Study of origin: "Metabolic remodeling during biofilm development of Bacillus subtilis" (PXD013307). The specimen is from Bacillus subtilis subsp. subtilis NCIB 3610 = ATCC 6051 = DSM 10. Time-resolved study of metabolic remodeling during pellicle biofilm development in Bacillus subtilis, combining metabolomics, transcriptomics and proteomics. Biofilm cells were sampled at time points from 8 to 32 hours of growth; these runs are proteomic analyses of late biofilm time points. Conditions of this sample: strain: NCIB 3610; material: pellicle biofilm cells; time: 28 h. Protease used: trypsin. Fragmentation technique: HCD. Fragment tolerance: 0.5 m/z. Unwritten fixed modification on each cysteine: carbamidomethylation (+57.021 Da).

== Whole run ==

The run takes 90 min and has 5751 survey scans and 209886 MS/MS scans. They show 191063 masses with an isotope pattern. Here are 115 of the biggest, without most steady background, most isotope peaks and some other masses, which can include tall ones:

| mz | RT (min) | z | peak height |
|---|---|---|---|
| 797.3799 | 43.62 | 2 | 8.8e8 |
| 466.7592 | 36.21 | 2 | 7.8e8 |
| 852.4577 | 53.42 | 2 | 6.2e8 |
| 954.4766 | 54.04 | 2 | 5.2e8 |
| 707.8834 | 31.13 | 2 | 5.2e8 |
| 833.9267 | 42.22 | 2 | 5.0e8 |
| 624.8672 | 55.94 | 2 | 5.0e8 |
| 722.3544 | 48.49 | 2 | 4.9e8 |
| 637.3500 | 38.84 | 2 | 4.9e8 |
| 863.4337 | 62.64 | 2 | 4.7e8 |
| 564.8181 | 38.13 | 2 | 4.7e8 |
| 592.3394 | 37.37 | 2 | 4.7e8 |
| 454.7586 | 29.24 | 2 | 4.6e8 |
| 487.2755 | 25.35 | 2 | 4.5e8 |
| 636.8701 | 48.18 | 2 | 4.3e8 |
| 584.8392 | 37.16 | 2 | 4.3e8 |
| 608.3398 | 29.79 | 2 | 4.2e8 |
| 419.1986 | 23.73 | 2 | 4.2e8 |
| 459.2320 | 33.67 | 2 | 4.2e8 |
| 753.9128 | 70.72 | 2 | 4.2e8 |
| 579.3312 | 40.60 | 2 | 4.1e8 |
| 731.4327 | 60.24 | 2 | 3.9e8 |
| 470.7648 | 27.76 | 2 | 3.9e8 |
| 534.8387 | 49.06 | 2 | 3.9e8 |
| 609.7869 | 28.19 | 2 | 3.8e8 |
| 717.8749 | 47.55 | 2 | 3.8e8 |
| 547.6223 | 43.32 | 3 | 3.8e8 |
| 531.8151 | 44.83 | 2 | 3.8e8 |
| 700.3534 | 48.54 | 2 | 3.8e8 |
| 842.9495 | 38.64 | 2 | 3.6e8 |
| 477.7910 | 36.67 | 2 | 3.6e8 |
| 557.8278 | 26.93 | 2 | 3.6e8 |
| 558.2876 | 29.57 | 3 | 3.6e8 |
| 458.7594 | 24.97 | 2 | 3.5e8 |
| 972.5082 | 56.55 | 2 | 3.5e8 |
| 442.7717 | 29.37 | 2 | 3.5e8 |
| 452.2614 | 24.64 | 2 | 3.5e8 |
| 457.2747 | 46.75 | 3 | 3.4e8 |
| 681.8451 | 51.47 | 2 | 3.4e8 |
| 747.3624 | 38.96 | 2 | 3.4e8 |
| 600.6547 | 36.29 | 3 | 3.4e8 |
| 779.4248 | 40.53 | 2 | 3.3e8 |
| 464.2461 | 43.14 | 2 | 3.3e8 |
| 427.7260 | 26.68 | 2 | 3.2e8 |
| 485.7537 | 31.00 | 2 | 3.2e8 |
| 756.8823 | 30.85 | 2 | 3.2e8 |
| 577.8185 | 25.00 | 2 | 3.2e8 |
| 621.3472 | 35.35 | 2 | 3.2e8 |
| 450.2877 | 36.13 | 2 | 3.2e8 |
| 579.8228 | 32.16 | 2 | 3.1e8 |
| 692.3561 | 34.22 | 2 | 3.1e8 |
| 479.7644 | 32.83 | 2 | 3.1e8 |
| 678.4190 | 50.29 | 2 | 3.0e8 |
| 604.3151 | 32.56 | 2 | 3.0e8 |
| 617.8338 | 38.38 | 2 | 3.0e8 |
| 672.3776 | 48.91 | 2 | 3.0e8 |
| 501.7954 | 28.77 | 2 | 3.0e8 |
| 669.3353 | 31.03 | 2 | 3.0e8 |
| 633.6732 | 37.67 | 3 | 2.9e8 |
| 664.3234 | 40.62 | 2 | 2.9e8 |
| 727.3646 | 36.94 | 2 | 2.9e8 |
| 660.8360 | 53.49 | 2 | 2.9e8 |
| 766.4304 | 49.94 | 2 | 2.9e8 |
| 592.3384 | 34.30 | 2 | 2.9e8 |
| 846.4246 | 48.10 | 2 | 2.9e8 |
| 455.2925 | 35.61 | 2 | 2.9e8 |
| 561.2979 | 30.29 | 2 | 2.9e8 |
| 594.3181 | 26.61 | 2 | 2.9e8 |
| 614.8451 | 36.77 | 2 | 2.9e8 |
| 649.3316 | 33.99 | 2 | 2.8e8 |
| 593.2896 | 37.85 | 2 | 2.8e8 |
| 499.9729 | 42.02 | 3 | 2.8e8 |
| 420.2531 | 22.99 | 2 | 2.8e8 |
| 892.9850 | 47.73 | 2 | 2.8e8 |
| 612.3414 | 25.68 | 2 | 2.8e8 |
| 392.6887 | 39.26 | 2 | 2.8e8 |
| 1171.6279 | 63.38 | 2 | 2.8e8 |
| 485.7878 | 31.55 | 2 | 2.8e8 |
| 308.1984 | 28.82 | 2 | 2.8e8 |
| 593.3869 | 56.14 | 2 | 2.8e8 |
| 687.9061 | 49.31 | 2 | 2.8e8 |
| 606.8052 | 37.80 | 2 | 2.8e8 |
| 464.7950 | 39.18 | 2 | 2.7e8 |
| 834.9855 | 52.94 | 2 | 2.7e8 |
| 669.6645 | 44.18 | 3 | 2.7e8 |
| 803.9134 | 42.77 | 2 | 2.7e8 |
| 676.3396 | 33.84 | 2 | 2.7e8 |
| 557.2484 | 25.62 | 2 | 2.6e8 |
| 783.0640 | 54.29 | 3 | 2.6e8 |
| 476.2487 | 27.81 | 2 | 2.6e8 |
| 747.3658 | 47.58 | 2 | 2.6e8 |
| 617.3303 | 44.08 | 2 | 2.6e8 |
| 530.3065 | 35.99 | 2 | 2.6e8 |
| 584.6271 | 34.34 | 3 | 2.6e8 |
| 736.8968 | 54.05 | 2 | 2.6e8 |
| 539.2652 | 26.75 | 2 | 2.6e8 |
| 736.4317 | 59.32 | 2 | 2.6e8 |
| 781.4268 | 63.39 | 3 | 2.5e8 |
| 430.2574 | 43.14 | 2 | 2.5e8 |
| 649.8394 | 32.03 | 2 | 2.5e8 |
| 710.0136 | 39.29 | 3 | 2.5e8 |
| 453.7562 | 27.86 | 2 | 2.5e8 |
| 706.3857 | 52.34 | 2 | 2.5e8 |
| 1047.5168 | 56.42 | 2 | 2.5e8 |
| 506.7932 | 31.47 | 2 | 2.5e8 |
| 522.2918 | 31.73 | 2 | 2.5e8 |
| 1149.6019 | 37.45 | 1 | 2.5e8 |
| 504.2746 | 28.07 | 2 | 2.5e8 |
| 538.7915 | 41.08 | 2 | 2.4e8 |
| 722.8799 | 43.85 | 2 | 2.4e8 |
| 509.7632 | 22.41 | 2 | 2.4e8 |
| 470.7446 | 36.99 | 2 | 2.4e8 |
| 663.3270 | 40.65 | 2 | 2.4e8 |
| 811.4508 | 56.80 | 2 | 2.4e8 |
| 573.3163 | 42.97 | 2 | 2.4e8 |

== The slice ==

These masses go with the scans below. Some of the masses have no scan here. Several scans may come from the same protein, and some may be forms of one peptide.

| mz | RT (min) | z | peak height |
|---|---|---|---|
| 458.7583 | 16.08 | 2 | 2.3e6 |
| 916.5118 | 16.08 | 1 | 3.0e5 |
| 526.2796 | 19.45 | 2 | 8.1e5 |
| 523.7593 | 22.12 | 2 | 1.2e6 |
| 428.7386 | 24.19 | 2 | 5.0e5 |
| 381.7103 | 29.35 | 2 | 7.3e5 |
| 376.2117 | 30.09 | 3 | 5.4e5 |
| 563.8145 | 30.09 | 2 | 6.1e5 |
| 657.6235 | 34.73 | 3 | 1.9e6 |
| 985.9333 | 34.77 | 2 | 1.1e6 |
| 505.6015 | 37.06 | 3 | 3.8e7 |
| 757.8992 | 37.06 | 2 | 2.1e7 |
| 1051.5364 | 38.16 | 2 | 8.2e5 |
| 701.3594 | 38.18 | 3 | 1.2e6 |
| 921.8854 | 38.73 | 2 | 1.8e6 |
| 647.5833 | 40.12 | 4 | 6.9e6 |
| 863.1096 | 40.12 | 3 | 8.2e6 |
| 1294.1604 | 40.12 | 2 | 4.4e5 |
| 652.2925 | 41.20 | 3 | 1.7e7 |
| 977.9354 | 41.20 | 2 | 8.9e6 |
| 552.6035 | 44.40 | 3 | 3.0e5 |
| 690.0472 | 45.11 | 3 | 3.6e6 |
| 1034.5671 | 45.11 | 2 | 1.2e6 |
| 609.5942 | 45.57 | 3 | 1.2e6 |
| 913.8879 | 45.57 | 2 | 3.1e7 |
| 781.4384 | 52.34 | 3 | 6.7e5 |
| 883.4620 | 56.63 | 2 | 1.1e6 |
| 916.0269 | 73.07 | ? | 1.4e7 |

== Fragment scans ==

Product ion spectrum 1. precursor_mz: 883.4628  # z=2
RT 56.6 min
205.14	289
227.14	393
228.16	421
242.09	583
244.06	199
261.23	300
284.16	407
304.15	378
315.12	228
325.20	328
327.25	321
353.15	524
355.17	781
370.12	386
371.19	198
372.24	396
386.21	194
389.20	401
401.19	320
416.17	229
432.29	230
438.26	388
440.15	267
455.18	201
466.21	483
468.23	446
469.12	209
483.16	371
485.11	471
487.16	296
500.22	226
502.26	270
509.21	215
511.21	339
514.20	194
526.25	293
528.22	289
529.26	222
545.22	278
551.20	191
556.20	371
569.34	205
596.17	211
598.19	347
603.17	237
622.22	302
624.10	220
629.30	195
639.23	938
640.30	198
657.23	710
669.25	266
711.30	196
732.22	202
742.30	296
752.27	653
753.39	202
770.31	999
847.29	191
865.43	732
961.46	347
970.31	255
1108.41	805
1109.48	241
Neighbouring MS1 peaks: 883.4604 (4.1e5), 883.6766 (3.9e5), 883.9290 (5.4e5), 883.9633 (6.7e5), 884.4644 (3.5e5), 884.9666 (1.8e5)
Hits: {"GFVQLLFNDETLQNK": "99%"}
Source protein: Sporulation kinase B (kinB, Q08430)
Peak labels:
m/z 261.23: y2
m/z 389.20: y3
m/z 502.26: y4
m/z 603.17: y5
m/z 847.29: y7
m/z 961.46: y8
m/z 1108.41: y9
m/z 205.14: b2
m/z 304.15: b3
m/z 432.29: b4
m/z 545.22: b5
m/z 244.06: y2-NH3
m/z 528.22: b5-NH3
m/z 732.22: y6 or y12^2
m/z 1109.48: y9 M+1

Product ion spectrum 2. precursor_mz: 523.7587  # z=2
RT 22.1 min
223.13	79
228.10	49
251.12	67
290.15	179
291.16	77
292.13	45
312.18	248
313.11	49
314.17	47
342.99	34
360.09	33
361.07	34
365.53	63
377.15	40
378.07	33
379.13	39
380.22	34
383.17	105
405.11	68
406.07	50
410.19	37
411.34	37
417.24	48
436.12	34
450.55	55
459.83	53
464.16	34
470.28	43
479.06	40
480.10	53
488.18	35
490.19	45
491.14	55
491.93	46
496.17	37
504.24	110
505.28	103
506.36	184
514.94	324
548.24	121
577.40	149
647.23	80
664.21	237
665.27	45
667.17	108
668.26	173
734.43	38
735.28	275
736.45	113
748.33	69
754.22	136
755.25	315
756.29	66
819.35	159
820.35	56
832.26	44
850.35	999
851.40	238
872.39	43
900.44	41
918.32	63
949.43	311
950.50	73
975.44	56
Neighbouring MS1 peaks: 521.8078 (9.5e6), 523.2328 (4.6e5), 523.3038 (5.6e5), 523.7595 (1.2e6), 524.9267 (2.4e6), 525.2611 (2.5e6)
Hits: {"PVDASSLSDR": "99%"}
Source protein: Uncharacterized lipoprotein YcdA (ycdA, O34538)
Peak labels:
m/z 290.15: y2
m/z 377.15: y3
m/z 490.19: y4
m/z 577.40: y5
m/z 664.21: y6
m/z 735.28: y7
m/z 850.35: y8
m/z 949.43: y9
m/z 312.18: b3
m/z 383.17: b4
m/z 470.28: b5
m/z 872.39: b9
m/z 360.09: y3-NH3
m/z 647.23: y6-NH3
m/z 832.26: y8-H2O
m/z 514.94: precursor-H2O^2
m/z 665.27: y6 M+1
m/z 736.45: y7 M+1
m/z 851.40: y8 M+1
m/z 950.50: y9 M+1

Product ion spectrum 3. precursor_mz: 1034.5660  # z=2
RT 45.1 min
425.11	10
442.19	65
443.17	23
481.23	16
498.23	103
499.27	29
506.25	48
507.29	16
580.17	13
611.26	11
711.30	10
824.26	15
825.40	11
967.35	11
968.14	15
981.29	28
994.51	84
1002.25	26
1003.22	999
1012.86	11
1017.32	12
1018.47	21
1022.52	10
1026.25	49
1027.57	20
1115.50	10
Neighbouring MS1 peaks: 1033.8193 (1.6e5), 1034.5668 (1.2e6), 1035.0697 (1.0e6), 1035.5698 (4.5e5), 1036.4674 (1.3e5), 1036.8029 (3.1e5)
Hits: {"RLIDIVNPTPQTVDALM(ox)R": "90%"}
Source protein: Small ribosomal subunit protein uS10 (rpsJ, P21471)
Peak labels:
m/z 506.25: y4
m/z 498.23: b4
m/z 1022.52: b9
m/z 481.23: b4-NH3
m/z 994.51: a9
m/z 1026.25: precursor-NH3^2
m/z 499.27: b4 M+1
m/z 507.29: y4 M+1

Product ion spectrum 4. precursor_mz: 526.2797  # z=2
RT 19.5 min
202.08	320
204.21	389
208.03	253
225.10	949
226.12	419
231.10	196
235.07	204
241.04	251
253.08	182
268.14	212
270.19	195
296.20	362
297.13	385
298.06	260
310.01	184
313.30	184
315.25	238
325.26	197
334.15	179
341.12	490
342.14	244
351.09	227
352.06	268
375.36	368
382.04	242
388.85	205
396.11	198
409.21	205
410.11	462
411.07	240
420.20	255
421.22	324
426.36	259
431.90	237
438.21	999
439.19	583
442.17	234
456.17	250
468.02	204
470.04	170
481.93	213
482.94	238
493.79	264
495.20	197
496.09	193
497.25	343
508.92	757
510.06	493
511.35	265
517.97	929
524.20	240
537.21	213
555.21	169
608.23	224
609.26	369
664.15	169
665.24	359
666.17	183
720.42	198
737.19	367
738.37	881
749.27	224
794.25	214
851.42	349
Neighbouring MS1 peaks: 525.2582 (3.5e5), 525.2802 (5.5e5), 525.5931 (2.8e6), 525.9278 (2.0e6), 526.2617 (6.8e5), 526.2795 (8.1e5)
Hits: {"NSIEAVPHGK": "99%"}
Source protein: Sporulation kinase B (kinB, Q08430)
Peak labels:
m/z 204.21: y2
m/z 341.12: y3
m/z 438.21: y4
m/z 537.21: y5
m/z 608.23: y6
m/z 737.19: y7
m/z 202.08: b2
m/z 315.25: b3
m/z 420.20: y4-H2O
m/z 297.13: b3-H2O
m/z 497.25: b5-H2O

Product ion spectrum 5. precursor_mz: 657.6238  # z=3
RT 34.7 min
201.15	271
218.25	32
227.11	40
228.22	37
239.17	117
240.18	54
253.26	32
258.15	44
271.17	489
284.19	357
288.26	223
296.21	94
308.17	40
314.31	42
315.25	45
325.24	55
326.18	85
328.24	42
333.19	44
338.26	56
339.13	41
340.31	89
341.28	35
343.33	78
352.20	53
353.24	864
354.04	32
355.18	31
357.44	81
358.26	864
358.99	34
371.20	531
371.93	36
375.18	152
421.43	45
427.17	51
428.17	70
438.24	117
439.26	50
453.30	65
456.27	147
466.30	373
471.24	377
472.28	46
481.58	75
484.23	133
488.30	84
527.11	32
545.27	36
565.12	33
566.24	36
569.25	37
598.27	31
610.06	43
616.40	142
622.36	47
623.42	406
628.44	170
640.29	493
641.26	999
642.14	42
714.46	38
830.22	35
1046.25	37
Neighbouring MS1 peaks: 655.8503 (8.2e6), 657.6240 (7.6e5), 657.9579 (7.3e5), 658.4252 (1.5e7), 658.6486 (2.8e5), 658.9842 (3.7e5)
Hits: {"KNDIDQWQLDM(ox)DDYR": "98%"}
Source protein: Uncharacterized lipoprotein YcdA (ycdA, O34538)
Peak labels:
m/z 338.26: y2
m/z 830.22: y6
m/z 471.24: b4
m/z 714.46: b6
m/z 340.31: b3-H2O
m/z 569.25: b5-NH3

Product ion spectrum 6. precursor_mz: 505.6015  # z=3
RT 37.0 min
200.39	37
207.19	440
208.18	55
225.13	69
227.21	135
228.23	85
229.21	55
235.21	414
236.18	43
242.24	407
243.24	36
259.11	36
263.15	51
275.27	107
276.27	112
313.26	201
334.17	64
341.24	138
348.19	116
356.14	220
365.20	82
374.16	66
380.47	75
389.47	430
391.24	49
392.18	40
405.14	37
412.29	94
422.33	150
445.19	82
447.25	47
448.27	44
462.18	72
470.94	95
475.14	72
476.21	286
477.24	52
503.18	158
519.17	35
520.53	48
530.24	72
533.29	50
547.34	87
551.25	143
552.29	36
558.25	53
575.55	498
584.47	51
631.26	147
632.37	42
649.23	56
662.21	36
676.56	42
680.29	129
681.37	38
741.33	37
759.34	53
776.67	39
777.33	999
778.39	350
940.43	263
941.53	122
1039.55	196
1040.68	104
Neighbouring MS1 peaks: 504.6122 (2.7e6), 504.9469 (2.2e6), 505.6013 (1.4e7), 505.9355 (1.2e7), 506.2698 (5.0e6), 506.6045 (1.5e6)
Hits: {"YALQVYPEEFKK": "99%"}
Source protein: Uncharacterized lipoprotein YcdA (ycdA, O34538)
Peak labels:
m/z 275.27: y2
m/z 422.33: y3
m/z 551.25: y4
m/z 276.27: y4^2
m/z 680.29: y5
m/z 777.33: y6
m/z 389.47: y6^2
m/z 940.43: y7
m/z 470.94: y7^2
m/z 1039.55: y8
m/z 520.53: y8^2
m/z 584.47: y9^2
m/z 235.21: b2
m/z 348.19: b3
m/z 476.21: b4
m/z 533.29: y4-H2O
m/z 558.25: b5-NH3
m/z 207.19: a2
m/z 547.34: b9^2 or a5
m/z 575.55: b5 or y9-H2O^2
m/z 477.24: b4 M+1
m/z 552.29: y4 M+1
m/z 681.37: y5 M+1
m/z 778.39: y6 M+1
m/z 941.53: y7 M+1
m/z 1040.68: y8 M+1

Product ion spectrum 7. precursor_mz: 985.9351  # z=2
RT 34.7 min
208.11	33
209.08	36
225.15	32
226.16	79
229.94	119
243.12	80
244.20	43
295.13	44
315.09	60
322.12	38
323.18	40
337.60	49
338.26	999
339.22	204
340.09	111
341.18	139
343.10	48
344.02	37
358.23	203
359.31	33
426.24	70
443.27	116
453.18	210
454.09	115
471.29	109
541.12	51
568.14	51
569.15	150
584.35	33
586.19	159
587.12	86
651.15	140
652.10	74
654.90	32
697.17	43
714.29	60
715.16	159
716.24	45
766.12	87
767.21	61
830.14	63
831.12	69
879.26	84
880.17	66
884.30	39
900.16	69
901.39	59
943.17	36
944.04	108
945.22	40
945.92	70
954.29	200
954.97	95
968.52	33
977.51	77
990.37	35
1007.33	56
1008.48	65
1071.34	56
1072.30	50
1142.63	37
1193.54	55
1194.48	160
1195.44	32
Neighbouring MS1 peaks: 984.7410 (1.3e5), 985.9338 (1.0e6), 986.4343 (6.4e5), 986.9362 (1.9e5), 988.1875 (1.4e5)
Same neutral mass as scan 5, at another charge and at about the same time. Shared peaks include scan 5's b4, b6, y2 and y6.
Hits: {"KNDIDQWQLDM(ox)DDYR": "99%"}
Source protein: Uncharacterized lipoprotein YcdA (ycdA, O34538)
Peak labels:
m/z 338.26: y2
m/z 715.16: y5
m/z 830.14: y6
m/z 1071.34: y8
m/z 243.12: b2
m/z 358.23: b3
m/z 471.29: b4
m/z 586.19: b5
m/z 714.29: b6
m/z 225.15: b2-H2O
m/z 226.16: b2-NH3
m/z 341.18: b3-NH3
m/z 569.15: b5-NH3
m/z 443.27: a4
m/z 453.18: y3 or b4-H2O
m/z 359.31: b3 M+1
m/z 716.24: y5 M+1

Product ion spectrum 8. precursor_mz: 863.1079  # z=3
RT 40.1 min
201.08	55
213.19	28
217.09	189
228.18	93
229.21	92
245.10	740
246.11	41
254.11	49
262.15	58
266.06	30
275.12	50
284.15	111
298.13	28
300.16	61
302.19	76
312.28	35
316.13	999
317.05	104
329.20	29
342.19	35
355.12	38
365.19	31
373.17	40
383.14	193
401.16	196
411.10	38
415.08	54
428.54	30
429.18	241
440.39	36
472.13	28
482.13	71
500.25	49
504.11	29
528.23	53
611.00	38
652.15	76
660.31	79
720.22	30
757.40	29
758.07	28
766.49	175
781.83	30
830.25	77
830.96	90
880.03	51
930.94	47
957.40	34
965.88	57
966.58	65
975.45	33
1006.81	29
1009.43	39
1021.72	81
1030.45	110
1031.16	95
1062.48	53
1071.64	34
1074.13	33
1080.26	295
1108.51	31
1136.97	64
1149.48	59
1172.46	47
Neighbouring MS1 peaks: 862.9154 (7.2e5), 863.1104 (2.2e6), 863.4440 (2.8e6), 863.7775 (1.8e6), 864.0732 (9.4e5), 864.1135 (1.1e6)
Hits: {"DEAIVEATVKPVDASSLSDRIEDK": "99%"}
Source protein: Uncharacterized lipoprotein YcdA (ycdA, O34538)
Peak labels:
m/z 262.15: y2
m/z 660.31: y5
m/z 975.45: y8
m/z 1062.48: y9
m/z 1149.48: y10
m/z 766.49: y14^2
m/z 880.03: y16^2
m/z 1030.45: y19^2
m/z 1080.26: y20^2
m/z 245.10: b2
m/z 316.13: b3
m/z 429.18: b4
m/z 528.23: b5
m/z 373.17: y3-H2O
m/z 1021.72: y19-H2O^2
m/z 298.13: b3-H2O
m/z 217.09: a2
m/z 401.16: a4
m/z 500.25: a5

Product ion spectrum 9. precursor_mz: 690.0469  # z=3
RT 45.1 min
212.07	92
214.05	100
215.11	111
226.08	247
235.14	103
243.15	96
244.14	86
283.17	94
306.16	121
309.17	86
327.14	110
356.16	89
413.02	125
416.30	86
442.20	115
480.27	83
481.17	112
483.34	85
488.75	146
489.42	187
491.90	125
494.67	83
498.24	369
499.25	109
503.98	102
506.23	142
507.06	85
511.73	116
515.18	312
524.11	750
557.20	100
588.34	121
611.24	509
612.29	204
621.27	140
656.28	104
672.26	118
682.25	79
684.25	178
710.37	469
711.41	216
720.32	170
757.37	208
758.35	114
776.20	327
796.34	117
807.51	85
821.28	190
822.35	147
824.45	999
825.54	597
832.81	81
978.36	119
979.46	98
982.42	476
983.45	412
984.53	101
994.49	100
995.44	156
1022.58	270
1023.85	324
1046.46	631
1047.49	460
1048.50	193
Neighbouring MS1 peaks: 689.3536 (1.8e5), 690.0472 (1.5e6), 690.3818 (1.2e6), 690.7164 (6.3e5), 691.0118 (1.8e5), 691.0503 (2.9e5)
Same neutral mass as scan 3, at another charge and at about the same time. Recurring here: that scan's b4, b9 and y4.
Hits: {"RLIDIVNPTPQTVDALM(ox)R": "99%"}
Source protein: Small ribosomal subunit protein uS10 (rpsJ, P21471)
Peak labels:
m/z 506.23: y4
m/z 621.27: y5
m/z 720.32: y6
m/z 821.28: y7
m/z 1046.46: y9
m/z 524.11: y9^2
m/z 498.24: b4
m/z 611.24: b5
m/z 306.16: b5^2
m/z 710.37: b6
m/z 824.45: b7
m/z 1022.58: b9
m/z 511.73: b9^2
m/z 480.27: b4-H2O
m/z 481.17: b4-NH3
m/z 682.25: a6
m/z 684.25: precursor-H2O^3
m/z 499.25: b4 M+1
m/z 612.29: b5 M+1
m/z 711.41: b6 M+1
m/z 825.54: b7 M+1
m/z 1047.49: y9 M+1

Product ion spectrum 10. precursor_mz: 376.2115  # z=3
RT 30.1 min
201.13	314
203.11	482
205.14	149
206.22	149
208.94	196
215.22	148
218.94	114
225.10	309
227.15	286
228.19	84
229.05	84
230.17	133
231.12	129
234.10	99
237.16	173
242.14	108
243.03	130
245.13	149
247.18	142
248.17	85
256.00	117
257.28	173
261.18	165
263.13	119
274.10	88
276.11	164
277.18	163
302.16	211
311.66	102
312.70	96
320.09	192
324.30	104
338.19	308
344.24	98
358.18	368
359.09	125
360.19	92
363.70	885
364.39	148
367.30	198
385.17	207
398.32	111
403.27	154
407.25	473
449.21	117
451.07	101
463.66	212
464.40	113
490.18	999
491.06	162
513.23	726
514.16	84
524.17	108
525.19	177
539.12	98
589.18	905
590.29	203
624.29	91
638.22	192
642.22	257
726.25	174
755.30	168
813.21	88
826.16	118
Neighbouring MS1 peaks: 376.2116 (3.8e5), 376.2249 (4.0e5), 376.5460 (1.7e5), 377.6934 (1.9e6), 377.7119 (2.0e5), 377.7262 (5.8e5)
Hits: {"SLLSHVSVER": "98%"}
Source protein: CCA-adding enzyme (cca, P42977)
Peak labels:
m/z 490.18: y4
m/z 589.18: y5
m/z 726.25: y6
m/z 363.70: y6^2
m/z 813.21: y7
m/z 407.25: y7^2
m/z 463.66: y8^2
m/z 201.13: b2
m/z 385.17: y3-H2O
m/z 403.27: y3 or b8-H2O^2
m/z 491.06: y4 M+1
m/z 590.29: y5 M+1

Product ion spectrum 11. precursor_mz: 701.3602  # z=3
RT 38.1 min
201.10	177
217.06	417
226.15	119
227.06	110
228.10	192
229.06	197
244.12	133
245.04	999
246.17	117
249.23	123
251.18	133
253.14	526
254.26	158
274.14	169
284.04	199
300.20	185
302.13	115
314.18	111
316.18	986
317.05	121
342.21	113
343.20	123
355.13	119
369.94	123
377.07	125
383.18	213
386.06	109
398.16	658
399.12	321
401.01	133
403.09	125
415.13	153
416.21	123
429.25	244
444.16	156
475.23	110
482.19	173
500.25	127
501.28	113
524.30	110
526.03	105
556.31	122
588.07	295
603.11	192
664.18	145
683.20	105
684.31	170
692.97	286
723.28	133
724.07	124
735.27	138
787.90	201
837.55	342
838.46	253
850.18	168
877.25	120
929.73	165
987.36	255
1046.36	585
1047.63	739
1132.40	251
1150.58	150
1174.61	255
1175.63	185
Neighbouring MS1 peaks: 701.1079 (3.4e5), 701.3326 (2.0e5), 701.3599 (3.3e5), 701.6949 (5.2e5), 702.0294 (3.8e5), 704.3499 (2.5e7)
Compared with scan 8, this peptide measures about 485.24 Da lighter. The peaks in common include that scan's b2, b3 and b4. Shifted by that mass, divided by the ion's charge: scan 8's y10 to 664.18 (y6 here), y19^2 to 787.90 (y15^2 here), y20^2 to 837.55 (y16^2 here).
Hits: {"DEAIVEATVKPVDASSLSDR": "99%"}
Source protein: Uncharacterized lipoprotein YcdA (ycdA, O34538)
Peak labels:
m/z 377.07: y3
m/z 664.18: y6
m/z 735.27: y7
m/z 475.23: y9^2
m/z 1046.36: y10
m/z 1174.61: y11
m/z 588.07: y11^2
m/z 787.90: y15^2
m/z 837.55: y16^2
m/z 929.73: y18^2
m/z 245.04: b2
m/z 316.18: b3
m/z 429.25: b4
m/z 684.31: b13^2
m/z 217.06: a2
m/z 500.25: a5
m/z 1175.63: y11 M+1

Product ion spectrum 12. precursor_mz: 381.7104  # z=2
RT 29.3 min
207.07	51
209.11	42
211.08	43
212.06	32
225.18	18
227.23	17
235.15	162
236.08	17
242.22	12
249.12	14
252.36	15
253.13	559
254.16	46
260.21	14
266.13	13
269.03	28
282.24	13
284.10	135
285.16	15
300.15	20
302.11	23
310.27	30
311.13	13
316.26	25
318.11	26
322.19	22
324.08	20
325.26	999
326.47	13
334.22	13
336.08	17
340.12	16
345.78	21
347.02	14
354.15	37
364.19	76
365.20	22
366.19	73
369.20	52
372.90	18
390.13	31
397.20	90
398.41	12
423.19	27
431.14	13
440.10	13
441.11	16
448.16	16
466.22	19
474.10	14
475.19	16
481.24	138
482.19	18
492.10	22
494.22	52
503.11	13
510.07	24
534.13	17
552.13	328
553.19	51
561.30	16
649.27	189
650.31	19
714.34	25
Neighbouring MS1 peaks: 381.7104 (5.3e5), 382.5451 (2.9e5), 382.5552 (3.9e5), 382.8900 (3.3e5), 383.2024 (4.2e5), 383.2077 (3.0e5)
Hits: {"LPADLPH": "99%"}
Source protein: Sporulation kinase B (kinB, Q08430)
Peak labels:
m/z 253.13: y2
m/z 366.19: y3
m/z 481.24: y4
m/z 552.13: y5
m/z 649.27: y6
m/z 325.26: y6^2
m/z 211.08: b2
m/z 397.20: b4
m/z 235.15: y2-H2O
m/z 369.20: a4
m/z 482.19: y4 M+1
m/z 553.19: y5 M+1
m/z 650.31: y6 M+1

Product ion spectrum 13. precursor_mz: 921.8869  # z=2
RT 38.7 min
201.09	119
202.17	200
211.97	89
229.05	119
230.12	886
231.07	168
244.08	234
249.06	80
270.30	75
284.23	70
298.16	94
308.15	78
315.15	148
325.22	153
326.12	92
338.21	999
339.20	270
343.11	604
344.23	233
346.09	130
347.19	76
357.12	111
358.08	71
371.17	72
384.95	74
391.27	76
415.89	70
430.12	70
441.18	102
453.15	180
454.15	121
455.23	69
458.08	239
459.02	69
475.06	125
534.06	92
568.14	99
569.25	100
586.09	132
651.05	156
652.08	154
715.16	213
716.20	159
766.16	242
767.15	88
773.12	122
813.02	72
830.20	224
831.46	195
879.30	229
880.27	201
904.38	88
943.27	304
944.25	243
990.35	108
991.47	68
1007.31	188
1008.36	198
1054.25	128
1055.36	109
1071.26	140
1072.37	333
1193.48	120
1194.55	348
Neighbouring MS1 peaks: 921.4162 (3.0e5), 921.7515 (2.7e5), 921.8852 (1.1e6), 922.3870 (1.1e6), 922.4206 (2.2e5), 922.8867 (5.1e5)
Compared with scan 5, this peptide measures about 128.09 Da lighter. Recurring here: that scan's y2 and y6. Moved by the same mass: that scan's b4 to 343.11 (b3 here), b6 to 586.09 (b5 here).
Hits: {"NDIDQWQLDM(ox)DDYR": "99%"}
Source protein: Uncharacterized lipoprotein YcdA (ycdA, O34538)
Peak labels:
m/z 338.21: y2
m/z 453.15: y3
m/z 715.16: y5
m/z 830.20: y6
m/z 943.27: y7
m/z 1071.26: y8
m/z 230.12: b2
m/z 343.11: b3
m/z 458.08: b4
m/z 586.09: b5
m/z 211.97: b2-H2O
m/z 441.18: b4-NH3
m/z 569.25: b5-NH3
m/z 315.15: a3
m/z 430.12: a4
m/z 568.14: y4 or b5-H2O
m/z 459.02: b4 M+1

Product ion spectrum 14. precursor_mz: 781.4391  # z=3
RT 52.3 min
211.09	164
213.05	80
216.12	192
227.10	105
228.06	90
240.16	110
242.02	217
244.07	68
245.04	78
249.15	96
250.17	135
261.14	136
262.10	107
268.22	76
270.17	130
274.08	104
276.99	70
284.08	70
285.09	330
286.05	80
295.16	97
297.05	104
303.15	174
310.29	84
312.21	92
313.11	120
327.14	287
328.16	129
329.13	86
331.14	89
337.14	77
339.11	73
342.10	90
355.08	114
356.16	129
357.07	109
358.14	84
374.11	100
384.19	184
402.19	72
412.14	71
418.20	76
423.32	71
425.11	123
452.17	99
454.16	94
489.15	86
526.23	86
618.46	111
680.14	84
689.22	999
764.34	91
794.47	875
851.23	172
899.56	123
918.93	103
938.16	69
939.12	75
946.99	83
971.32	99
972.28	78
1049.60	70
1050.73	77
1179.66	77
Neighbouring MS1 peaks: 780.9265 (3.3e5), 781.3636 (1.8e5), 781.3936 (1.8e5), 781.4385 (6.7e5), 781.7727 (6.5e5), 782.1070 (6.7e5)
Hits: {"SGASVSGPIPLPTEK(but)SVYTILR": "40%", "something else": "60%"}
Source protein: Small ribosomal subunit protein uS10 (rpsJ, P21471), if the peptide is right
Peak labels:
m/z 764.34: y6
m/z 1049.60: y8
m/z 689.22: y11^2
m/z 971.32: y17^2
m/z 216.12: b3
m/z 303.15: b4
m/z 402.19: b5
m/z 489.15: b6
m/z 270.17: y2-H2O
m/z 285.09: b4-H2O
m/z 384.19: b5-H2O or y3-NH3

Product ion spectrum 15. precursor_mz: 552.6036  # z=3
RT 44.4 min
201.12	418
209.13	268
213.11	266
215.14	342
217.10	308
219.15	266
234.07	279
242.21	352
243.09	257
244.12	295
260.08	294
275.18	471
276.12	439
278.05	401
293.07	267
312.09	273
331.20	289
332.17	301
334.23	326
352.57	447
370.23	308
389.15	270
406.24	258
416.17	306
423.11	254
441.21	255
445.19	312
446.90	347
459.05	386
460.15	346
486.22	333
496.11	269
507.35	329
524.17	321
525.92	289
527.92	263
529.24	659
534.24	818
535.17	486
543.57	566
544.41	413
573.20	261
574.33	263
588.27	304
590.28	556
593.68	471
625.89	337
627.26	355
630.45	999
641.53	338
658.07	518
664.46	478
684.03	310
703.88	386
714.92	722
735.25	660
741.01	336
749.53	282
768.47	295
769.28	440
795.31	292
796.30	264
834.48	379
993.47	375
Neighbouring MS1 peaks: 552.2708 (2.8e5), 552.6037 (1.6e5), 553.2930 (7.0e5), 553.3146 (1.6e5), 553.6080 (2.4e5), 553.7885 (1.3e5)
Hits: unidentified

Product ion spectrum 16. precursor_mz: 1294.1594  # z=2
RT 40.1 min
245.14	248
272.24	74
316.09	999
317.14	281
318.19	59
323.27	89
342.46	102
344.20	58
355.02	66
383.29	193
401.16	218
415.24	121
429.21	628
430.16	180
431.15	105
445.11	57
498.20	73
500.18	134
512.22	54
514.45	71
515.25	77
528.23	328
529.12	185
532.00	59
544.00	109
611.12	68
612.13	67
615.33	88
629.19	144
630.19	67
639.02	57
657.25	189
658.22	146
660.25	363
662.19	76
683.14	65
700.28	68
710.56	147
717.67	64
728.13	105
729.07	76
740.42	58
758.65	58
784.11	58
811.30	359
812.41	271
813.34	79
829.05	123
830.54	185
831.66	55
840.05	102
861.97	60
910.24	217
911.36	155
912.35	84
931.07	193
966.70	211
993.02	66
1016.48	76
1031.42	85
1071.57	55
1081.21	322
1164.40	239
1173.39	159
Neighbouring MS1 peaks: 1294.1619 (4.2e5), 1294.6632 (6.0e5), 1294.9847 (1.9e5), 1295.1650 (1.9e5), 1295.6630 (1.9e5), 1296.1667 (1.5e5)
The same neutral mass as scan 8, in a different charge state and at about the same time. Shared peaks include that scan's b2, b3, b4, b5 and y5.
Hits: {"DEAIVEATVKPVDASSLSDRIEDK": "90%"}
Source protein: Uncharacterized lipoprotein YcdA (ycdA, O34538)
Peak labels:
m/z 660.25: y5
m/z 830.54: y15^2
m/z 245.14: b2
m/z 316.09: b3
m/z 429.21: b4
m/z 528.23: b5
m/z 657.25: b6
m/z 811.30: b8-H2O
m/z 401.16: a4
m/z 500.18: a5
m/z 629.19: a6
m/z 700.28: a7
m/z 430.16: b4 M+1

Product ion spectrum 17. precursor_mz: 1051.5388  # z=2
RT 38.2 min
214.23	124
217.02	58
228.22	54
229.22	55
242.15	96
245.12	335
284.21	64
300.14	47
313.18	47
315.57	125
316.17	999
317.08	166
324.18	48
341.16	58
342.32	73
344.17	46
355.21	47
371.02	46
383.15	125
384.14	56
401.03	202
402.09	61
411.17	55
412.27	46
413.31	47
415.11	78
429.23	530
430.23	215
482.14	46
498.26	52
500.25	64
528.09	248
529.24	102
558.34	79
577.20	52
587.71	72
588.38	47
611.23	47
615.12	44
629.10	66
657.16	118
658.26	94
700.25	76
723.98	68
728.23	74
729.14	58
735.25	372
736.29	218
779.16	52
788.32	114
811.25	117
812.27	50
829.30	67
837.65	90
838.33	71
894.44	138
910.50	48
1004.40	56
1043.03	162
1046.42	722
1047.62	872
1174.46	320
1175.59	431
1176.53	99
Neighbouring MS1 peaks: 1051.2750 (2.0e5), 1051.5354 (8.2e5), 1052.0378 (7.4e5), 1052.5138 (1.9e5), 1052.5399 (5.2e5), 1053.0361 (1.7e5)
Same neutral mass as scan 11, in a different charge state and at about the same time. Recurring here: that scan's b3, b4, y7, y10, y11, y11^2, y15^2 and y16^2.
Hits: {"DEAIVEATVKPVDASSLSDR": "99%"}
Source protein: Uncharacterized lipoprotein YcdA (ycdA, O34538)
Peak labels:
m/z 577.20: y5
m/z 735.25: y7
m/z 1046.42: y10
m/z 1174.46: y11
m/z 587.71: y11^2
m/z 788.32: y15^2
m/z 837.65: y16^2
m/z 894.44: y17^2
m/z 245.12: b2
m/z 316.17: b3
m/z 429.23: b4
m/z 528.09: b5
m/z 657.16: b6
m/z 728.23: b7
m/z 829.30: b8
m/z 411.17: b4-H2O
m/z 811.25: b8-H2O
m/z 910.50: b9-H2O
m/z 217.02: a2
m/z 401.03: a4
m/z 500.25: a5
m/z 700.25: a7
m/z 430.23: b4 M+1
m/z 529.24: b5 M+1
m/z 736.29: y7 M+1
m/z 812.27: b8-H2O M+1

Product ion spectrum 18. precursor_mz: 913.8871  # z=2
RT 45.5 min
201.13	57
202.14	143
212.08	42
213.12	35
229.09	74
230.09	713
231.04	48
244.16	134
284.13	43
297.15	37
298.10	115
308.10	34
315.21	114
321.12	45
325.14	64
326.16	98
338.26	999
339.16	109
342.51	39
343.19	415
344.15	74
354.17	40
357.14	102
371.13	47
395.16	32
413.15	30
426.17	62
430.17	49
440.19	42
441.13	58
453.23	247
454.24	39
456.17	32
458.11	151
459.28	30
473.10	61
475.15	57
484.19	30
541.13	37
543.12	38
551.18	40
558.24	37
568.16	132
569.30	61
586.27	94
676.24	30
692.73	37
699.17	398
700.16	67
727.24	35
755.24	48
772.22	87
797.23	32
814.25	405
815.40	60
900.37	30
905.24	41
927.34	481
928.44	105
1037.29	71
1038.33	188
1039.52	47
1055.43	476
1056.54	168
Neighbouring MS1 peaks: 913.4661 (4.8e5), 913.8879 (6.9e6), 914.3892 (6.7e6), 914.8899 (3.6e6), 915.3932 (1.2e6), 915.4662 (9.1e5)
Against scan 13, this peptide measures about 16.00 Da lighter. Shared peaks include scan 13's b2, b3, b4, b5, y2 and y3. Shifted by that mass: scan 13's y5 to 699.17, y6 to 814.25, y7 to 927.34, y8 to 1055.43.
Hits: {"NDIDQWQLDMDDYR": "99%"}
Source protein: Uncharacterized lipoprotein YcdA (ycdA, O34538)
Peak labels:
m/z 338.26: y2
m/z 453.23: y3
m/z 699.17: y5
m/z 814.25: y6
m/z 927.34: y7
m/z 1055.43: y8
m/z 230.09: b2
m/z 343.19: b3
m/z 458.11: b4
m/z 586.27: b5
m/z 772.22: b6
m/z 900.37: b7
m/z 321.12: y2-NH3
m/z 551.18: y4-NH3
m/z 797.23: y6-NH3
m/z 1038.33: y8-NH3
m/z 212.08: b2-H2O
m/z 325.14: b3-H2O
m/z 326.16: b3-NH3
m/z 440.19: b4-H2O
m/z 441.13: b4-NH3
m/z 755.24: b6-NH3
m/z 202.14: a2
m/z 315.21: a3
m/z 430.17: a4
m/z 558.24: a5
m/z 568.16: y4 or b5-H2O
m/z 454.24: y3 M+1
m/z 459.28: b4 M+1
m/z 700.16: y5 M+1
m/z 815.40: y6 M+1
m/z 928.44: y7 M+1
m/z 1039.52: y8-NH3 M+1
m/z 1056.54: y8 M+1

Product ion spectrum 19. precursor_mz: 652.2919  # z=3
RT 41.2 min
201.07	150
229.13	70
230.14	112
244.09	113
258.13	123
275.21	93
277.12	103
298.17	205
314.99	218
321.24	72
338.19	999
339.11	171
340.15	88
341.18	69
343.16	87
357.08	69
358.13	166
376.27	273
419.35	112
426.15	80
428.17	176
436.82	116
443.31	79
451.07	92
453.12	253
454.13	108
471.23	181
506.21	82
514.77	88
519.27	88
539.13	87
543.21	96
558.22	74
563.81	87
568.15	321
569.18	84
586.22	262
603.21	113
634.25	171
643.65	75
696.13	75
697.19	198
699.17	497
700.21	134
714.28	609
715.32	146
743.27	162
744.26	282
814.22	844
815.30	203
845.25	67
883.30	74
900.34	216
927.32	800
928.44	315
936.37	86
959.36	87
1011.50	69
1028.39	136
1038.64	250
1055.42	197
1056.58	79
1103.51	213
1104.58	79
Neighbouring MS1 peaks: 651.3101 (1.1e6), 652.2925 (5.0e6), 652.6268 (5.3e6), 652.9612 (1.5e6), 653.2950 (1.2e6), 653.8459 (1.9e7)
Relative to scan 5, the neutral mass is about 16.00 Da lighter. Recurring here: scan 5's b4, b6 and y2. Moved by the same mass: scan 5's y6 to 814.22.
Hits: {"KNDIDQWQLDMDDYR": "99%"}
Source protein: Uncharacterized lipoprotein YcdA (ycdA, O34538)
Peak labels:
m/z 338.19: y2
m/z 453.12: y3
m/z 568.15: y4
m/z 699.17: y5
m/z 814.22: y6
m/z 927.32: y7
m/z 1055.42: y8
m/z 358.13: b3
m/z 471.23: b4
m/z 586.22: b5
m/z 714.28: b6
m/z 900.34: b7
m/z 1028.39: b8
m/z 514.77: b8^2
m/z 321.24: y2-NH3
m/z 519.27: y8-H2O^2
m/z 883.30: b7-NH3
m/z 558.22: a5
m/z 700.21: y5 M+1
m/z 715.32: b6 M+1
m/z 815.30: y6 M+1
m/z 928.44: y7 M+1
m/z 1056.58: y8 M+1

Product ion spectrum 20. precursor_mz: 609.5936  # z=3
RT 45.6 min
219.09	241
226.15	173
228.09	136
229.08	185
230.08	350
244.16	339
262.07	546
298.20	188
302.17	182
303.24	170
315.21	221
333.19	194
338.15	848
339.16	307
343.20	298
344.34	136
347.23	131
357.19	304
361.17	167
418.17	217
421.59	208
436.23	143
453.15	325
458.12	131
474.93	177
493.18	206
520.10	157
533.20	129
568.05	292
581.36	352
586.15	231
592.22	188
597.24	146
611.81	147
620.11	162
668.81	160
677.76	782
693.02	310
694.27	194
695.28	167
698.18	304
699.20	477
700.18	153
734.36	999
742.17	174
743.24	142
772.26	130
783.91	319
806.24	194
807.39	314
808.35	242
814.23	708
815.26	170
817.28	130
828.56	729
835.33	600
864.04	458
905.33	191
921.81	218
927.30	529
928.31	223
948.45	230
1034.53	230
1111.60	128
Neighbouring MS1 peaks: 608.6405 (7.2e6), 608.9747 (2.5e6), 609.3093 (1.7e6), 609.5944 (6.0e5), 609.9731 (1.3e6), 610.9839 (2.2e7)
The same neutral mass as scan 18, in a different charge state and at about the same time. Shared peaks include that scan's b4, b5, b6, y2, y3, y5, y6 and y7.
Hits: {"NDIDQWQLDMDDYR": "99%"}
Source protein: Uncharacterized lipoprotein YcdA (ycdA, O34538)
Peak labels:
m/z 338.15: y2
m/z 453.15: y3
m/z 699.20: y5
m/z 814.23: y6
m/z 927.30: y7
m/z 230.08: b2
m/z 343.20: b3
m/z 458.12: b4
m/z 586.15: b5
m/z 772.26: b6
m/z 700.18: y5 M+1
m/z 815.26: y6 M+1
m/z 928.31: y7 M+1

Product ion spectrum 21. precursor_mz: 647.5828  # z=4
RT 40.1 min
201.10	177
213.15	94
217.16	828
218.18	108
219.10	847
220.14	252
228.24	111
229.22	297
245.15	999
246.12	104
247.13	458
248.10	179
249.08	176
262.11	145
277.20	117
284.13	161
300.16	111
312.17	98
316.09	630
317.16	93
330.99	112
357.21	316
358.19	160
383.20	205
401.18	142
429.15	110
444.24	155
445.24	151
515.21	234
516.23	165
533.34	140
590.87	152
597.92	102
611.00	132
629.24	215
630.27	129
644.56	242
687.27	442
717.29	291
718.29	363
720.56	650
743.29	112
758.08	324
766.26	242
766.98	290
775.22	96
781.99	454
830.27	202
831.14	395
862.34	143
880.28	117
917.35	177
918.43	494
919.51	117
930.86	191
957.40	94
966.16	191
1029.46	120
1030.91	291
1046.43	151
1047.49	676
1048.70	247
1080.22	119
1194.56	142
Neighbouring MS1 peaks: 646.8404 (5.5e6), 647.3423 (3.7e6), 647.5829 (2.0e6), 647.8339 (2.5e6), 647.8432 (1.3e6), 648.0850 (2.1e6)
The same neutral mass as scan 8, at another charge and at about the same time. Shared peaks include that scan's b2, b3, b4, y2, y14^2, y16^2, y19^2 and y20^2.
Hits: {"DEAIVEATVKPVDASSLSDRIEDK": "99%"}
Source protein: Uncharacterized lipoprotein YcdA (ycdA, O34538)
Peak labels:
m/z 262.11: y2
m/z 775.22: y6
m/z 862.34: y7
m/z 611.00: y11^2
m/z 718.29: y13^2
m/z 766.26: y14^2
m/z 880.28: y16^2
m/z 930.86: y17^2
m/z 966.16: y18^2
m/z 644.56: y18^3
m/z 1030.91: y19^2
m/z 1080.22: y20^2
m/z 781.99: y22^3
m/z 245.15: b2
m/z 316.09: b3
m/z 429.15: b4
m/z 217.16: a2

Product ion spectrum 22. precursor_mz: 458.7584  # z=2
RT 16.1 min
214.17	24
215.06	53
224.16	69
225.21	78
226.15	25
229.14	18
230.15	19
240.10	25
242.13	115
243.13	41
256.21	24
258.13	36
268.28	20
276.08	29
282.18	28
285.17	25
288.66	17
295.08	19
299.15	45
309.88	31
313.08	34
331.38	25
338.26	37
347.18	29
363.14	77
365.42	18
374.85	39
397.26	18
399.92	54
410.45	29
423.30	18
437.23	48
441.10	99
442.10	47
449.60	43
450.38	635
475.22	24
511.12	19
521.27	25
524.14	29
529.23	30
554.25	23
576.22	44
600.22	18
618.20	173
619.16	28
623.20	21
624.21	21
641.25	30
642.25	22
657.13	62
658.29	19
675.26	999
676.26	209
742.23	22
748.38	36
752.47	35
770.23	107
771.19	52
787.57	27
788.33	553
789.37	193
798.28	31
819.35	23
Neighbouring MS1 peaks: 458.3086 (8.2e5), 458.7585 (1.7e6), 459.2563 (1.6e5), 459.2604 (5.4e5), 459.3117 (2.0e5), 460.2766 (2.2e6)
Hits: {"KLGPASSEK": "99%"}
Source protein: Uncharacterized lipoprotein YcdA (ycdA, O34538)
Peak labels:
m/z 276.08: y2
m/z 363.14: y3
m/z 521.27: y5
m/z 618.20: y6
m/z 675.26: y7
m/z 788.33: y8
m/z 242.13: b2
m/z 299.15: b3
m/z 554.25: b6
m/z 641.25: b7
m/z 770.23: b8
m/z 258.13: y2-H2O
m/z 600.22: y6-H2O
m/z 224.16: b2-H2O
m/z 282.18: b3-NH3
m/z 623.20: b7-H2O
m/z 214.17: a2
m/z 619.16: y6 M+1
m/z 676.26: y7 M+1
m/z 771.19: b8 M+1
m/z 789.37: y8 M+1

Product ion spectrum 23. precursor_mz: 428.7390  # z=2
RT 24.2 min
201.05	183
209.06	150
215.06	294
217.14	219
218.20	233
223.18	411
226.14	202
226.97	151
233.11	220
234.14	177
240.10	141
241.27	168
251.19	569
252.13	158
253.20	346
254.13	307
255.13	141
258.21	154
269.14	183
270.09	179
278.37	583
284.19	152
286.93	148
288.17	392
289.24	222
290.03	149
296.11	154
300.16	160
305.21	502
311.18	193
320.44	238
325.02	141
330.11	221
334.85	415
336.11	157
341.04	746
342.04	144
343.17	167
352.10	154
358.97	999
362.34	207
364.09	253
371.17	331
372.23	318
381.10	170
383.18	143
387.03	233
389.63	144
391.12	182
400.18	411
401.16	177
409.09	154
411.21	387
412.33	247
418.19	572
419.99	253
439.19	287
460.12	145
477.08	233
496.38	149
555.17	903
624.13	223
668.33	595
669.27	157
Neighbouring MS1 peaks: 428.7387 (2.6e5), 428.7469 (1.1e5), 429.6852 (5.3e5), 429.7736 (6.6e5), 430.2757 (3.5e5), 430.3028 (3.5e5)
Hits: {"GMIHISAK": "99%"}
Source protein: Sporulation kinase B (kinB, Q08430)
Peak labels:
m/z 218.20: y2
m/z 305.21: y3
m/z 418.19: y4
m/z 555.17: y5
m/z 278.37: y5^2
m/z 668.33: y6
m/z 334.85: y6^2
m/z 400.18: y7^2
m/z 439.19: b4
m/z 669.27: y6 M+1

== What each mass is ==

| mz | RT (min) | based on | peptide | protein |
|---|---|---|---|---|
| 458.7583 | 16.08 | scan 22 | KLGPASSEK | ycdA |
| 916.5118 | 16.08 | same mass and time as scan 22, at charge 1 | KLGPASSEK | ycdA |
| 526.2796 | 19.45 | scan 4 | NSIEAVPHGK | kinB |
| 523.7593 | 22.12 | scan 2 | PVDASSLSDR | ycdA |
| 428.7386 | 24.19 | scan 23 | GMIHISAK | kinB |
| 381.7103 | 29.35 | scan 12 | LPADLPH | kinB |
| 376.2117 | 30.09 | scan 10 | SLLSHVSVER | cca |
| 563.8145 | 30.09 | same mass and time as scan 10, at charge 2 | SLLSHVSVER | cca |
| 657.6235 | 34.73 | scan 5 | KNDIDQWQLDM(ox)DDYR | ycdA |
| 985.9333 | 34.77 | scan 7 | KNDIDQWQLDM(ox)DDYR | ycdA |
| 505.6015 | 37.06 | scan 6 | YALQVYPEEFKK | ycdA |
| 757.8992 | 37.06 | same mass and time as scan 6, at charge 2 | YALQVYPEEFKK | ycdA |
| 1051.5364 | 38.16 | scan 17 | DEAIVEATVKPVDASSLSDR | ycdA |
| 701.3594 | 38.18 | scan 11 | DEAIVEATVKPVDASSLSDR | ycdA |
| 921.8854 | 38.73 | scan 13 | NDIDQWQLDM(ox)DDYR | ycdA |
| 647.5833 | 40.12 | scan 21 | DEAIVEATVKPVDASSLSDRIEDK | ycdA |
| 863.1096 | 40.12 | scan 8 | DEAIVEATVKPVDASSLSDRIEDK | ycdA |
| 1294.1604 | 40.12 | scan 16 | DEAIVEATVKPVDASSLSDRIEDK | ycdA |
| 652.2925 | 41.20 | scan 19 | KNDIDQWQLDMDDYR | ycdA |
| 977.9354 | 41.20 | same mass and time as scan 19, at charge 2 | KNDIDQWQLDMDDYR | ycdA |
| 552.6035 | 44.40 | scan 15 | no label | - |
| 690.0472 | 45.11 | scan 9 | RLIDIVNPTPQTVDALM(ox)R | rpsJ |
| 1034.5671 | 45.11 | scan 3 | RLIDIVNPTPQTVDALM(ox)R | rpsJ |
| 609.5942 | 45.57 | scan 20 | NDIDQWQLDMDDYR | ycdA |
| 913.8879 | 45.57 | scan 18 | NDIDQWQLDMDDYR | ycdA |
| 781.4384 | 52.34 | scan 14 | SGASVSGPIPLPTEK(but)SVYTILR (only a guess) | rpsJ, if the peptide is right |
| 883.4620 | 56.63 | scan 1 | GFVQLLFNDETLQNK | kinB |
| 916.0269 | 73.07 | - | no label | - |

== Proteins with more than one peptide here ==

- Scans 1, 4, 12 and 23: 4 peptides of Sporulation kinase B (kinB, Q08430). These scans cover residues 232-246, 334-351 and 422-428 of its 428 residues.
- Scans 2, 5, 6, 7, 8, 11, 13, 16, 17, 18, 19, 20, 21 and 22: 7 peptides of Uncharacterized lipoprotein YcdA (ycdA, O34538). These scans cover residues 260-283, 302-321 and 329-343 of its 354 residues.